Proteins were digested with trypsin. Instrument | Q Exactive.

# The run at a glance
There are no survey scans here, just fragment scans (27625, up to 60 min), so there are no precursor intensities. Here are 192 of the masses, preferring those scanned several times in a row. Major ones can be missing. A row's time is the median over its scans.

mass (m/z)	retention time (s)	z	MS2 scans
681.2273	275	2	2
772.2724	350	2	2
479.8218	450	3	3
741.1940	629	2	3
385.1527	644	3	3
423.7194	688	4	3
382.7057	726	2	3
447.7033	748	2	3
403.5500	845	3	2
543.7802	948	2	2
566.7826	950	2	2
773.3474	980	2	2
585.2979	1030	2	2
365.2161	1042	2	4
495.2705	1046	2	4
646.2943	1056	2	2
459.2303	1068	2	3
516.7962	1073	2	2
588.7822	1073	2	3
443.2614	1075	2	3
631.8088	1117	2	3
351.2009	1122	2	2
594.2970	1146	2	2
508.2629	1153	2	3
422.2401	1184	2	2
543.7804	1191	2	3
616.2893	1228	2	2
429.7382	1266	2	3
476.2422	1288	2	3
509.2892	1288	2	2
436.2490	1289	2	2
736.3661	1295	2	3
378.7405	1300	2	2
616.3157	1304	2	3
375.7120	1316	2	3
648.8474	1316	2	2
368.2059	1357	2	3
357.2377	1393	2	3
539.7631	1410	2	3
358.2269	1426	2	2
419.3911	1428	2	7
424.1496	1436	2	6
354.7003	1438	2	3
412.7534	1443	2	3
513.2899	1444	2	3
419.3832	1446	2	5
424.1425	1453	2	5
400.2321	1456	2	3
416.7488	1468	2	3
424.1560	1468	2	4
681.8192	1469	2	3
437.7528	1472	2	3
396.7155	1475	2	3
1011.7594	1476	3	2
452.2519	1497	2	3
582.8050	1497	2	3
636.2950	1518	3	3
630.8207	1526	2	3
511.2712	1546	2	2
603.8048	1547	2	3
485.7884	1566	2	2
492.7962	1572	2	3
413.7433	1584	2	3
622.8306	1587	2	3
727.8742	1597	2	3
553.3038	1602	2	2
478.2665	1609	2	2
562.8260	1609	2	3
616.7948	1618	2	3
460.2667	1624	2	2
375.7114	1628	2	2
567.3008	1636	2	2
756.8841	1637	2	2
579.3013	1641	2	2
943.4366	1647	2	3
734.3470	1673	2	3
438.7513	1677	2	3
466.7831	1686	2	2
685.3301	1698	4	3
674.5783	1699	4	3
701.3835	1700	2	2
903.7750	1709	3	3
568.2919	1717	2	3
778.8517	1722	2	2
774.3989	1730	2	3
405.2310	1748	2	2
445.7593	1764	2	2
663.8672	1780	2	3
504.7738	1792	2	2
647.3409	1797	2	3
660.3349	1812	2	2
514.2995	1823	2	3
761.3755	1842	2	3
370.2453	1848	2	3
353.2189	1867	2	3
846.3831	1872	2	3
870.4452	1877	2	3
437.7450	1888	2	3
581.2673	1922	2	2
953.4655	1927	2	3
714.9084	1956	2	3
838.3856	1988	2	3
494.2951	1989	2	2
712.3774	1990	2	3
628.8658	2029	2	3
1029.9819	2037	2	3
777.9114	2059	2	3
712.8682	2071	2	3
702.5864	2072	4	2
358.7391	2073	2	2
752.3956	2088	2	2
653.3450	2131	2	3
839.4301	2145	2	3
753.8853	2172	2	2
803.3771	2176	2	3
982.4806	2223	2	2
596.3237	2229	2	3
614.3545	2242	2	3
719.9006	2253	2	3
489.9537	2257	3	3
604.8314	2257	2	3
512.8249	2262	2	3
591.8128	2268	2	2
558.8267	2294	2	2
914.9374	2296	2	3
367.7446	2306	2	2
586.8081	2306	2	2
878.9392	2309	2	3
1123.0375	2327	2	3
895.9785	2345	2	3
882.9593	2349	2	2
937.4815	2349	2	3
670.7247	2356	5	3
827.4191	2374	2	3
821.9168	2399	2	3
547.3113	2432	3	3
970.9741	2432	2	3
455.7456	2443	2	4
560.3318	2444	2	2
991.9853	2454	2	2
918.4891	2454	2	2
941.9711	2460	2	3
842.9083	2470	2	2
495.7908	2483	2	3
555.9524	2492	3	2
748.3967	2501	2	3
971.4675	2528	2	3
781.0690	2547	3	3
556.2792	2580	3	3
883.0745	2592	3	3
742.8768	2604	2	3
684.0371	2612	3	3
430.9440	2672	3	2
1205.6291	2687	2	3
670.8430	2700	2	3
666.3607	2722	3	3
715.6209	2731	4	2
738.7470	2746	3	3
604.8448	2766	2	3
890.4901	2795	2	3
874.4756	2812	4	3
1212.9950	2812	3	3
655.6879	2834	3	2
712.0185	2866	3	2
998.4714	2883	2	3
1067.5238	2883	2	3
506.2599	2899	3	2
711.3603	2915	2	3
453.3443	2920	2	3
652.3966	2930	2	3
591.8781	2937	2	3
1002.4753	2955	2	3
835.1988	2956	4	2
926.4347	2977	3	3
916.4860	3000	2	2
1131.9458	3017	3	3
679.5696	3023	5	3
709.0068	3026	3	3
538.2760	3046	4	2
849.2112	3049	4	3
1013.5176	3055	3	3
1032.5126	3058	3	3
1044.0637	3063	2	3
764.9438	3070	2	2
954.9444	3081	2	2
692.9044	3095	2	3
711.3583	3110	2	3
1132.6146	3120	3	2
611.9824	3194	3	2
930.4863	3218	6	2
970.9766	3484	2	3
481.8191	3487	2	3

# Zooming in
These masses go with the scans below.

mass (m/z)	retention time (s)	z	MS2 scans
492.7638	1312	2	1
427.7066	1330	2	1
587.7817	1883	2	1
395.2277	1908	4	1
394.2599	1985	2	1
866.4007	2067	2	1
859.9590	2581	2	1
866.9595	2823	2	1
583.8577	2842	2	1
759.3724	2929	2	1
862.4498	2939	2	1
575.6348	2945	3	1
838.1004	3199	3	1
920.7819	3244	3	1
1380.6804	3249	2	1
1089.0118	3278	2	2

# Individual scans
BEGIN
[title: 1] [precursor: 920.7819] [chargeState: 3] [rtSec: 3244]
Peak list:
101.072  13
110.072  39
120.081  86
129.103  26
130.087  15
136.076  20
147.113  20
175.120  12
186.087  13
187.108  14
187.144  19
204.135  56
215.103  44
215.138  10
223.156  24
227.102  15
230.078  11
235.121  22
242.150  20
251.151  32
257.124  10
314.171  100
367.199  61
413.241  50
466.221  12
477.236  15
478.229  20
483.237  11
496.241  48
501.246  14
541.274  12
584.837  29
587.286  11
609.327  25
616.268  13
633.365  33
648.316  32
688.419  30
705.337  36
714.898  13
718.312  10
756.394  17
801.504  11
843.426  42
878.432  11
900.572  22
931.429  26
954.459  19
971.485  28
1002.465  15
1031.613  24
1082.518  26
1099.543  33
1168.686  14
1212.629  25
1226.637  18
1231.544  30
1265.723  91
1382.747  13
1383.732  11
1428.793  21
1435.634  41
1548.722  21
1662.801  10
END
Explained peaks:
101.07: imm Q
110.07: imm H
120.08: imm F
129.10: y(1)-H2O
130.09: y(1)-NH3
136.08: imm Y
147.11: y(1)
186.09: int AN
187.11: y(2)-NH3
204.14: y(2)
223.16: a(2)
227.10: int PE
230.08: int ND
242.15: int LQ
251.15: b(2)
257.12: int QQ
367.20: y(3)
466.22: b(8)++
477.24: y(8)-H2O++
478.23: y(4)-H2O
483.24: b(4)-H2O
496.24: y(4)
501.25: b(4)
541.27: y(9)-H2O++
609.33: y(5)
616.27: b(11)++
648.32: b(5)
705.34: b(6)
718.31: b(13)++
756.39: y(6)
843.43: y(7)
931.43: b(8)
954.46: y(8)-NH3
971.49: y(8)
1002.47: b(9)
1082.52: y(9)-NH3
1099.54: y(9)
1212.63: y(10)
1231.54: b(11)
1435.63: b(13)
1548.72: b(14)
Likeliest peptide: HISYFGPEANDFGLLQQSFIEYGK - 0.99

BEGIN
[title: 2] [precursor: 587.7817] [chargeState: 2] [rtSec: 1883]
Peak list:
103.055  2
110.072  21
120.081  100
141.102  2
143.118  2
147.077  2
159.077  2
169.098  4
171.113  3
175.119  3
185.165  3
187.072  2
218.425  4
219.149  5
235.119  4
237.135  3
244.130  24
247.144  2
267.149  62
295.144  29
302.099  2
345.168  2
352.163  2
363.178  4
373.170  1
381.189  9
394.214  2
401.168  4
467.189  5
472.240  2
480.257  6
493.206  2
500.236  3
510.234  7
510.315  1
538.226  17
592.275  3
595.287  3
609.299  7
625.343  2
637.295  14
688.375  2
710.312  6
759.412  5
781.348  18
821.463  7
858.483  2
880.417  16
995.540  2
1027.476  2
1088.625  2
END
Explained peaks:
110.07: imm H
120.08: imm F
143.12: int VA-CO
147.08: y(1)
159.08: int AD-CO
171.11: int VA
187.07: int AD
219.15: int FV-CO
235.12: int HP
237.14: int VH
244.13: y(2)
247.14: int FV
267.15: a(2)
295.14: b(2)
302.10: int ADD
352.16: int DVH
363.18: y(3)-H2O
381.19: y(3)
394.21: b(3)
401.17: int VADD
467.19: int DDVH
480.26: y(4)
595.29: y(5)
710.31: y(6)
781.35: y(7)
880.42: y(8)
Likeliest peptide: FFVADDVHPQ - 0.99

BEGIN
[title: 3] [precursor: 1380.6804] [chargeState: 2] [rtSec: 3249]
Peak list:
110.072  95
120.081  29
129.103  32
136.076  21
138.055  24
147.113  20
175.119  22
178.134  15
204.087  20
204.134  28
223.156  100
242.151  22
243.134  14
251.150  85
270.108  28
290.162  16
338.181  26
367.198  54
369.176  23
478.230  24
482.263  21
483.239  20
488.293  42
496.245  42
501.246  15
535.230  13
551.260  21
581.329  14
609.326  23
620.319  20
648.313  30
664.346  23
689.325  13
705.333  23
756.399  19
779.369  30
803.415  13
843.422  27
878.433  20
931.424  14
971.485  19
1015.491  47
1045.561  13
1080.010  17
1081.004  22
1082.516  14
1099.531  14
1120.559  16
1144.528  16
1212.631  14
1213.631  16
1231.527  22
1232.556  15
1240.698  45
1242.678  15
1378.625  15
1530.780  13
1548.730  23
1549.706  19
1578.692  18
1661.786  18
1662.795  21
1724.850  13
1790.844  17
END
Same neutral mass as scan 1, in a different charge state and at about the same time. The peaks in common include that scan's y(3), y(4), y(5), y(6), y(7), y(8), y(9) and y(10).
Explained peaks:
110.07: imm H
120.08: imm F
129.10: y(1)-H2O
136.08: imm Y
147.11: y(1)
204.13: y(2)
223.16: a(2)
242.15: int LQ
243.13: int IE
251.15: b(2)
338.18: b(3)
367.20: y(3)
478.23: y(4)-H2O
483.24: b(4)-H2O
496.25: y(4)
501.25: b(4)
609.33: y(5)
620.32: a(5)
648.31: b(5)
705.33: b(6)
756.40: y(6)
843.42: y(7)
931.42: b(8)
971.49: y(8)
1082.52: y(9)-NH3
1099.53: y(9)
1212.63: y(10)
1213.63: y(10) iso1
1231.53: b(11)
1378.63: b(12)
1548.73: b(14)
1661.79: b(15)
1662.80: b(15) iso1
Likeliest peptide: HISYFGPEANDFGLLQQSFIEYGK - 0.90

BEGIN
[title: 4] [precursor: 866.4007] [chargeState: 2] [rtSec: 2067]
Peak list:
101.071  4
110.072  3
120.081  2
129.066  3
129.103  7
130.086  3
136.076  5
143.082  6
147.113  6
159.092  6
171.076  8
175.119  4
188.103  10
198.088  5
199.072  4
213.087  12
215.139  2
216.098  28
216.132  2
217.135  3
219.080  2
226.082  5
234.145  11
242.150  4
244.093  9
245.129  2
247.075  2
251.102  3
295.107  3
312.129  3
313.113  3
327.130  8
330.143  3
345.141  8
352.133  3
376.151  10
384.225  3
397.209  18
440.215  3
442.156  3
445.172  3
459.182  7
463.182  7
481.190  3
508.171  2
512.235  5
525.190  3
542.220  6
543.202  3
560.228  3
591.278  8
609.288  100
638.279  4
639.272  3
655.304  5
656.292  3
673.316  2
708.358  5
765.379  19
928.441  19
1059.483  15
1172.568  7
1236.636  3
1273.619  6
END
Explained peaks:
129.10: y(1)-H2O
130.09: y(1)-NH3
136.08: imm Y
147.11: y(1)
188.10: a(2)
198.09: b(2)-H2O
199.07: b(2)-NH3
213.09: int PD
215.14: int TL
216.10: b(2)
216.13: y(2)-H2O
226.08: int NE-H2O
234.15: y(2)
244.09: int NE
251.10: int YS
312.13: b(3)-H2O
313.11: b(3)-NH3
327.13: int TNE-H2O
330.14: b(3)
345.14: int TNE
352.13: int MYG
376.15: int PDY
397.21: y(3)
442.16: b(4)-NH3
459.18: b(4)
463.18: int PDYS
512.24: y(4)
542.22: b(5)-H2O
543.20: b(5)-NH3
560.23: b(5)
591.28: y(5)-H2O
609.29: y(5)
655.30: b(6)-H2O
656.29: b(6)-NH3
673.32: b(6)
708.36: y(6)
765.38: y(7)
928.44: y(8)
1059.48: y(9)
1172.57: y(10)
1273.62: y(11)
Likeliest peptide: NTNETLMYGVPDYSK - 0.98

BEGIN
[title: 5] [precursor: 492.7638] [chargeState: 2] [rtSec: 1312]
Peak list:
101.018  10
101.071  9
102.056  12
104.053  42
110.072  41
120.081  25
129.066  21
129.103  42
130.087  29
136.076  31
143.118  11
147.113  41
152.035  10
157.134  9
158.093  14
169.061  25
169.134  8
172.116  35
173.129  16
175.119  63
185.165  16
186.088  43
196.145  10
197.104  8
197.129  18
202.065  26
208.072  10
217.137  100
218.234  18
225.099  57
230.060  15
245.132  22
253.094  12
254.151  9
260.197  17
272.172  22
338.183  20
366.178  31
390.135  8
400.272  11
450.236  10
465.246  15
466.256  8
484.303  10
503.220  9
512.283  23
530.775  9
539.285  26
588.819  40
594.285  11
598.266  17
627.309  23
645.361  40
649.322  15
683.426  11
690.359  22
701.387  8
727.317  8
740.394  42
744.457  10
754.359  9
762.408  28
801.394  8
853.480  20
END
Explained peaks:
102.06: imm E
104.05: imm M
110.07: imm H
129.10: y(1)-H2O
130.09: y(1)-NH3
147.11: y(1)
217.14: a(2)
245.13: b(2)
366.18: int IDH
465.25: int IDHV
512.28: y(4)
627.31: y(5)
740.39: y(6)
853.48: y(7)
Likeliest peptide: MLIDHVEK - 0.99

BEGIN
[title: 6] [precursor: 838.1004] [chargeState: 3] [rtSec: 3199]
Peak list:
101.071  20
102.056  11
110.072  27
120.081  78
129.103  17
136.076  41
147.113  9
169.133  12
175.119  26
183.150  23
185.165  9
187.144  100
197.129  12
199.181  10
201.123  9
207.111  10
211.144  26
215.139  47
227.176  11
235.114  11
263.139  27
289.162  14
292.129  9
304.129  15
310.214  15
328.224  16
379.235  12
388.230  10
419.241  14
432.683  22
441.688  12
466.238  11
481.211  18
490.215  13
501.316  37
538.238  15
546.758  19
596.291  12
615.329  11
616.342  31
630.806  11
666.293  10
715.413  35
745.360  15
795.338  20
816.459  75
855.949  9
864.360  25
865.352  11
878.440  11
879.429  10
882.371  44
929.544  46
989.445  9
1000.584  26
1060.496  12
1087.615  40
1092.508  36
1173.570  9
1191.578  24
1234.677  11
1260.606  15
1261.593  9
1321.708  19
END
Explained peaks:
101.07: imm Q
102.06: imm E
110.07: imm H
120.08: imm F
175.12: y(1)
183.15: int PL-CO
187.14: int IT-CO
197.13: int IT-H2O
201.12: int TV
211.14: int PL
215.14: int IT
289.16: y(2)
310.21: int PLV
388.23: y(3)
432.68: b(8)-H2O++
441.69: b(8)++
481.21: b(9)-H2O++
490.22: b(9)++
501.32: y(4)
538.24: b(5)
546.76: b(10)++
596.29: b(11)++
616.34: y(5)
630.81: b(12)-H2O++
666.29: b(6)
715.41: y(6)
795.34: b(7)
816.46: y(7)
864.36: b(8)-H2O
865.35: b(8)-NH3
882.37: b(8)
929.54: y(8)
1000.58: y(9)
1087.62: y(10)
1092.51: b(10)
1173.57: b(11)-H2O
1191.58: b(11)
1234.68: y(11)
1260.61: b(12)-H2O
1261.59: b(12)-NH3
1321.71: y(12)
Likeliest peptide: HSANQQESPLVSFSAITVDLVNR - 0.99

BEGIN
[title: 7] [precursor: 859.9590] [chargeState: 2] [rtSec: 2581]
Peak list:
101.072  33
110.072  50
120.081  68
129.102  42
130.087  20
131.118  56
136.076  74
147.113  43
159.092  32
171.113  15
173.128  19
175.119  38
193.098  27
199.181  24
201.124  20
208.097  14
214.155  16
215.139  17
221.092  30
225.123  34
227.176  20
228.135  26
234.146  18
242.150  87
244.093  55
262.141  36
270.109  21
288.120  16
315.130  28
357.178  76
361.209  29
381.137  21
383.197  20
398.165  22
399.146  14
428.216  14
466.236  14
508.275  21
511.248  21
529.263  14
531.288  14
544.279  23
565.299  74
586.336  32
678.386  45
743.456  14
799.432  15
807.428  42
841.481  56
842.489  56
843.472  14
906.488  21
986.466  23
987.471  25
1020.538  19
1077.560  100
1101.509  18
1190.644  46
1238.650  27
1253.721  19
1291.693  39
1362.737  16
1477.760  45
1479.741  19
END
Explained peaks:
101.07: imm Q
120.08: imm F
129.10: y(1)-H2O
130.09: y(1)-NH3
147.11: y(1)
171.11: int LG
214.16: a(2)
215.14: int TL
225.12: b(2)-NH3
242.15: b(2)
244.09: int QD
262.14: y(2)
270.11: int DAT-H2O
288.12: int DAT
315.13: int QDA
357.18: b(3)
361.21: y(3)
428.22: b(4)
508.28: y(4)
511.25: b(5)-H2O
529.26: b(5)
565.30: y(5)
678.39: y(6)
807.43: y(7)
906.49: y(8)
1020.54: y(9)
1077.56: y(10)
1190.64: y(11)
1291.69: y(12)
1362.74: y(13)
1477.76: y(14)
Likeliest peptide: IQDATLGNVELGFVDK - 0.90

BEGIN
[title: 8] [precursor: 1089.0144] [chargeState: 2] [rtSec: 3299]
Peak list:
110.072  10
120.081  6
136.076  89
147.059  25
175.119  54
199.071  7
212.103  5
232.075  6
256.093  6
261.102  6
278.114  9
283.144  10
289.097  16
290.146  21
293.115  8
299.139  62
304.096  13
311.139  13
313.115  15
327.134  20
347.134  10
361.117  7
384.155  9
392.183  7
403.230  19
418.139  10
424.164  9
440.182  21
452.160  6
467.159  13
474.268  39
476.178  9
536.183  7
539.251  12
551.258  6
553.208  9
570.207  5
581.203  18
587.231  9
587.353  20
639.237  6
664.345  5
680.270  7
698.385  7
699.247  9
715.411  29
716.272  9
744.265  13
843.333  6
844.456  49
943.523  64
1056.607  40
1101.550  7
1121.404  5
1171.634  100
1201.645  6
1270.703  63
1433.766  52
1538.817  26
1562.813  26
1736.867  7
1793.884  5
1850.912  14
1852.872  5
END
Explained peaks:
136.08: imm Y
175.12: y(1)
232.08: int GC(pam)
278.11: int YGG
289.10: int GGC(pam)
290.15: y(2)
293.12: int EY
299.14: a(2)
304.10: int C(pam)E
327.13: b(2)
361.12: int GC(pam)E
384.16: b(3)
392.18: int EYV
403.23: y(3)
418.14: int GGC(pam)E
452.16: int YGGC(pam)
467.16: int C(pam)EY
474.27: y(4)
587.35: y(5)
698.39: y(6)-NH3
715.41: y(6)
716.27: a(6)
744.27: b(6)
844.46: y(7)
943.52: y(8)
1056.61: y(9)
1171.63: y(10)
1270.70: y(11)
1433.77: y(12)
1562.81: y(13)
1736.87: y(14)
1793.88: y(15)
1850.91: y(16)
Likeliest peptide: YYGGC(pam)EYVDIVEQLAIDR - 0.99

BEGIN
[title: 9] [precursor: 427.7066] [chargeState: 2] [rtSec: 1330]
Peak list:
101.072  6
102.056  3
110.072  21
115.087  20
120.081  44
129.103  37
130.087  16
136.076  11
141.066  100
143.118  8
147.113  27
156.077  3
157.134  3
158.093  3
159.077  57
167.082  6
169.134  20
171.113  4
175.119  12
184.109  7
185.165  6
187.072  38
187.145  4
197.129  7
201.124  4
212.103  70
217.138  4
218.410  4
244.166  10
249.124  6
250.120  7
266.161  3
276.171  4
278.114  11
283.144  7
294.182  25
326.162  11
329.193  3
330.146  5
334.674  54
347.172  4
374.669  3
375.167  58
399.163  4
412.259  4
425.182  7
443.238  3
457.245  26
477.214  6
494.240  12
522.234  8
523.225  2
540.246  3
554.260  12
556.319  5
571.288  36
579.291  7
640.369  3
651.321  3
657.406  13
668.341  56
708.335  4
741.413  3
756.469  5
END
Explained peaks:
120.08: imm F
129.10: y(1)-H2O
130.09: y(1)-NH3
136.08: imm Y
147.11: y(1)
159.08: a(2)
184.11: int PN-CO
187.07: b(2)
212.10: int PN
250.12: int NY-CO
276.17: y(2)-H2O
278.11: int NY
294.18: y(2)
326.16: y(5)-NH3++
334.67: y(5)++
375.17: int PNY
425.18: int NYF
457.25: y(3)
522.23: int PNYF
554.26: y(4)-NH3
571.29: y(4)
651.32: y(5)-NH3
668.34: y(5)
Likeliest peptide: ADPNYFK - 0.99

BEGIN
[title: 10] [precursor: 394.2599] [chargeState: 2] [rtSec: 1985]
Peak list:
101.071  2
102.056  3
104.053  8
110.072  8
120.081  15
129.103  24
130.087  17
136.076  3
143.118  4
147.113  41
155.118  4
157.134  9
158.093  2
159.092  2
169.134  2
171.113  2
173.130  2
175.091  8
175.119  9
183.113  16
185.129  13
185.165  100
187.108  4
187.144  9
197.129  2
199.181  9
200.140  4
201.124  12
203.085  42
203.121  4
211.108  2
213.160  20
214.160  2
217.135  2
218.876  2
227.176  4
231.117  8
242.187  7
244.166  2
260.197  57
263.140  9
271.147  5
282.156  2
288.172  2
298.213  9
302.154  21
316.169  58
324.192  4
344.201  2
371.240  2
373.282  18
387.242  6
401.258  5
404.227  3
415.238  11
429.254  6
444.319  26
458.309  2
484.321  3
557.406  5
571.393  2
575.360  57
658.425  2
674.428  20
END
Explained peaks:
104.05: imm M
129.10: y(1)-H2O
130.09: y(1)-NH3
147.11: y(1)
157.13: int AI-CO
175.09: int MA-CO
185.13: int AI
185.17: a(2)
199.18: int II-CO
203.09: int MA
203.12: int VM-CO
213.16: b(2)
227.18: int II
231.12: int VM
242.19: y(2)-H2O
260.20: y(2)
298.21: int AII
302.15: int VMA
316.17: int MAI
344.20: b(3)
373.28: y(3)
387.24: a(4)
415.24: b(4)
429.25: int MAII
444.32: y(4)
575.36: y(5)
674.43: y(6)
Likeliest peptide: LVMAIIK - 0.99

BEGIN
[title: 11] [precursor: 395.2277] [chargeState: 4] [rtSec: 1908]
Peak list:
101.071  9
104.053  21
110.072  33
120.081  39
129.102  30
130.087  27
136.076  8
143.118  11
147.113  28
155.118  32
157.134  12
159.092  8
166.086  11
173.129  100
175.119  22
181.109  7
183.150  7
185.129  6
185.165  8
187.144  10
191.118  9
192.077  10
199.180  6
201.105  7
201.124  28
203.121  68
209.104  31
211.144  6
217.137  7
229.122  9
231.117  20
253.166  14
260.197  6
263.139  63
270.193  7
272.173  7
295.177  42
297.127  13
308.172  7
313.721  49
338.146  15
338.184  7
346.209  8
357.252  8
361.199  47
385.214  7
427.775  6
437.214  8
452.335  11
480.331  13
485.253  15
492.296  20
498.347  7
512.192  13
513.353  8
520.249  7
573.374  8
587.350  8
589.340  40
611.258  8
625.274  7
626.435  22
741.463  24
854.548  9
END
Explained peaks:
110.07: imm H
129.10: y(1)-H2O
130.09: y(1)-NH3
143.12: a(2)
147.11: y(1)
260.20: y(2)
297.13: b(5)-H2O++
308.17: b(3)
313.72: y(5)++
338.15: int AHE
357.25: y(3)
427.78: y(7)++
437.21: b(4)
480.33: int IRPL
512.19: int AHEC(pam)
513.35: y(4)
611.26: b(5)
626.44: y(5)
741.46: y(6)
854.55: y(7)
Likeliest peptide: VAHEC(pam)ILDIRPLK - 0.99

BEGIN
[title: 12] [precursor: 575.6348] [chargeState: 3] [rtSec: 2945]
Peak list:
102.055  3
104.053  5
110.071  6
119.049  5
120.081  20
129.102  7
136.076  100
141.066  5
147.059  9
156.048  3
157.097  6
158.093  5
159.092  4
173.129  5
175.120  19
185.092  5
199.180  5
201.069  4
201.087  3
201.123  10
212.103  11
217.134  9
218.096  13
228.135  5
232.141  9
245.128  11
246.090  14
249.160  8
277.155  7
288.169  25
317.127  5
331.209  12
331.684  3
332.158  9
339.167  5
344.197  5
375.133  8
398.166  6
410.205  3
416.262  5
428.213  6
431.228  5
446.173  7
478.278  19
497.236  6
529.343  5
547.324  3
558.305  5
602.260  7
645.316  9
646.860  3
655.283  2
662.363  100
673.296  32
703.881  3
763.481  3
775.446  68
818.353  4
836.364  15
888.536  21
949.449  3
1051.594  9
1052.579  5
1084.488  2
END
Explained peaks:
102.06: imm E
120.08: imm F
129.10: int GV-CO
136.08: imm Y
157.10: int GV
158.09: y(1)-NH3
173.13: int IS-CO
175.12: y(1)
185.09: int SP
201.09: int AE
201.12: int IS
217.13: int PF-CO
218.10: a(2)
228.14: int AGV
232.14: y(2)
245.13: int PF
246.09: b(2)
249.16: int YL-CO
277.16: int YL
288.17: y(5)++
317.13: b(3)
331.21: y(3)
331.68: y(6)++
332.16: int SPF
344.20: int PFV
375.13: int C(pam)AE
431.23: int SPFV
446.17: b(4)
478.28: y(4)
558.31: y(5)-NH3
655.28: b(7)-H2O
662.36: y(6)
673.30: b(7)
775.45: y(7)
818.35: b(8)-H2O
836.36: b(8)
888.54: y(8)
949.45: b(9)
1051.59: y(9)
Likeliest peptide: AC(pam)AEAGVYLISPFVGR isolated at M+1 - 0.99

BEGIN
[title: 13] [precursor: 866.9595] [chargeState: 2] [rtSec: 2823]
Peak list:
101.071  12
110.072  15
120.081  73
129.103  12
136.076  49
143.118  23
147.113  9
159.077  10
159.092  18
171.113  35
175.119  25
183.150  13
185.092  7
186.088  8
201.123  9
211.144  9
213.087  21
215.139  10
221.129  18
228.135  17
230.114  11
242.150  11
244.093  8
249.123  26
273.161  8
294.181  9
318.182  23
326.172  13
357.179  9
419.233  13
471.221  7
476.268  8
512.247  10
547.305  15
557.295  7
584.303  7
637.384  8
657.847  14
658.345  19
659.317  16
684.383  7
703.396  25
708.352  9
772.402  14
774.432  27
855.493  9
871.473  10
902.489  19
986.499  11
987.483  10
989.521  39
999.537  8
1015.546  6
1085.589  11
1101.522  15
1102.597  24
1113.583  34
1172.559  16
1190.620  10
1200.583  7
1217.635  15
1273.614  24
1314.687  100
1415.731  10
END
Explained peaks:
101.07: imm Q
120.08: imm F
143.12: a(2)
171.11: b(2)
175.12: y(1)
185.09: int PD-CO
201.12: int LS
213.09: int PD
221.13: int FT-CO
228.14: int AGV
242.15: int AGL
249.12: int FT
318.18: b(3)
326.17: int PDL
419.23: b(4)
476.27: y(4)
547.31: y(5)
657.85: y(13)++
658.35: y(13)++ iso1
703.40: y(7)
774.43: y(8)
902.49: y(9)
989.52: y(10)
1085.59: y(11)-NH3
1102.60: y(11)
1217.64: y(12)
1314.69: b(14)
1415.73: y(14)
Likeliest peptide: AVFTPDLSQAGVAGLMR - 0.99

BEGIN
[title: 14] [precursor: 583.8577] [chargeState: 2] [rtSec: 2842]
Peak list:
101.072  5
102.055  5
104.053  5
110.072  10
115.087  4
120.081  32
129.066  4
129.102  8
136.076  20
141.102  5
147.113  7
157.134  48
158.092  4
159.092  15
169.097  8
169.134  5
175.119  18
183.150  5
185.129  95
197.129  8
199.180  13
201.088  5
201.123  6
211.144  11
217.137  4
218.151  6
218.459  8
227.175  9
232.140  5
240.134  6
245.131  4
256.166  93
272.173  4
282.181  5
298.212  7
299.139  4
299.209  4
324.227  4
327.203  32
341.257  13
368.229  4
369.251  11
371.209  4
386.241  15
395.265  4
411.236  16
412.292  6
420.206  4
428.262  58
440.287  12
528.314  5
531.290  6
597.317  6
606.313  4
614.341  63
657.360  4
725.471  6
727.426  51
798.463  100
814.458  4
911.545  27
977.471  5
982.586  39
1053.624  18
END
Explained peaks:
157.13: a(2)
158.09: y(1)-NH3
159.09: imm W
169.13: int PV-CO
175.12: y(1)
185.13: b(2)
197.13: int PV
232.14: y(2)
256.17: b(3)
298.21: int IAL
327.20: int AAIA
341.26: a(4)
369.25: b(4)
371.21: int ALW
411.24: y(4)-NH3
412.29: a(5)
428.26: y(4)
440.29: b(5)
597.32: y(5)-NH3
614.34: y(5)
727.43: y(6)
798.46: y(7)
911.55: y(8)
982.59: y(9)
1053.62: y(10)
Likeliest peptide: IAAIALWPVGR - 0.99

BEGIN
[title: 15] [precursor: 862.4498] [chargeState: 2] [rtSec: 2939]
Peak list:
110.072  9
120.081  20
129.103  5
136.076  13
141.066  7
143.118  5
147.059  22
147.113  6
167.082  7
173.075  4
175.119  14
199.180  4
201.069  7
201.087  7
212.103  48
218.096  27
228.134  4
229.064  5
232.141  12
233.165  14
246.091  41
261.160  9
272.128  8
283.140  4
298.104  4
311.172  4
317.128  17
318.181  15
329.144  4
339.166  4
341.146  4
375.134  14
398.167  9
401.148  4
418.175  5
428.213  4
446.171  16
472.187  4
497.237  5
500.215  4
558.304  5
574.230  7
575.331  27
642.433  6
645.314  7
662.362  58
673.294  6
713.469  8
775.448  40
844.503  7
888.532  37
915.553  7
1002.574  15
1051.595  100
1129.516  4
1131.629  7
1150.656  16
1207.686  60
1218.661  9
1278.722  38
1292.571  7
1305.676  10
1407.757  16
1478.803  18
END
Explained peaks:
120.08: imm F
136.08: imm Y
175.12: y(1)
201.09: int AE
218.10: a(2)
228.13: int AGV
232.14: y(2)
246.09: b(2)
317.13: b(3)
329.14: int AEAG
375.13: int C(pam)AE
418.18: a(4)
446.17: b(4)
558.30: y(5)-NH3
574.23: b(6)
575.33: y(5)
662.36: y(6)
673.29: b(7)
775.45: y(7)
888.53: y(8)
1051.60: y(9)
1150.66: y(10)
1207.69: y(11)
1278.72: y(12)
1407.76: y(13)
1478.80: y(14)
Likeliest peptide: AC(pam)AEAGVYLISPFVGR - 0.99
Probable co-eluting peptide: MDC(pam)SSESAMAGLLALR [z=2] - y(6) 642.43, y(7) 713.47, y(8) 844.50, y(10) 1002.57, y(12) 1218.66

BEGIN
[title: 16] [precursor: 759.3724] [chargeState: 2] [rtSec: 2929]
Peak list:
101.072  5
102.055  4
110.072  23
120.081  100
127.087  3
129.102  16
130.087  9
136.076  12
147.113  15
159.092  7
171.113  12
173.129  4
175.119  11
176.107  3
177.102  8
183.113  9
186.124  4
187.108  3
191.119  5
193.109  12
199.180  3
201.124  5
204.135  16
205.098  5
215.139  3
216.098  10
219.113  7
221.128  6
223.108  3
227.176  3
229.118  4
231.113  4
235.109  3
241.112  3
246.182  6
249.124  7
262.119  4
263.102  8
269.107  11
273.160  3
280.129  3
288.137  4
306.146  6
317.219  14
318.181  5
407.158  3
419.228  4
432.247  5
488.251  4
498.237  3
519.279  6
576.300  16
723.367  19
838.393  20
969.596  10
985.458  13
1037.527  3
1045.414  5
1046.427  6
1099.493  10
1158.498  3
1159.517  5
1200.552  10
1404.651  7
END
Explained peaks:
120.08: imm F
129.10: y(1)-H2O
130.09: y(1)-NH3
147.11: y(1)
171.11: b(2)
177.10: int GF-CO
186.12: y(2)-H2O
187.11: y(2)-NH3
201.12: int DL-CO
204.14: y(2)
205.10: int GF
216.10: int TN
221.13: int FT-CO
229.12: int DL
231.11: int FT-H2O
235.11: int FD-CO
249.12: int FT
262.12: int NF
263.10: int FD
288.14: int GFT-H2O
306.15: int GFT
317.22: y(3)
318.18: b(3)
407.16: int DFGS
419.23: b(4)
432.25: y(4)
519.28: y(5)
576.30: y(6)
723.37: y(7)
838.39: y(8)
985.46: y(9)
1200.55: y(11)
1404.65: y(13)
Likeliest peptide: IGFTNFDFGSDLGK - 0.99

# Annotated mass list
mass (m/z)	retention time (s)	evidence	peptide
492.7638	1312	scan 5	MLIDHVEK
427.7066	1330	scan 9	ADPNYFK
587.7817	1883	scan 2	FFVADDVHPQ
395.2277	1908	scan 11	VAHEC(pam)ILDIRPLK
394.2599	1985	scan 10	LVMAIIK
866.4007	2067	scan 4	NTNETLMYGVPDYSK
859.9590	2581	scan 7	IQDATLGNVELGFVDK
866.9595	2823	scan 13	AVFTPDLSQAGVAGLMR
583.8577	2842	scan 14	IAAIALWPVGR
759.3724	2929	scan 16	IGFTNFDFGSDLGK
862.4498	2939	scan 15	AC(pam)AEAGVYLISPFVGR
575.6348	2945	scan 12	AC(pam)AEAGVYLISPFVGR isolated at M+1
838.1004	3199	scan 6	HSANQQESPLVSFSAITVDLVNR
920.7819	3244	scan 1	HISYFGPEANDFGLLQQSFIEYGK
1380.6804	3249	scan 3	HISYFGPEANDFGLLQQSFIEYGK
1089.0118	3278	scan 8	YYGGC(pam)EYVDIVEQLAIDR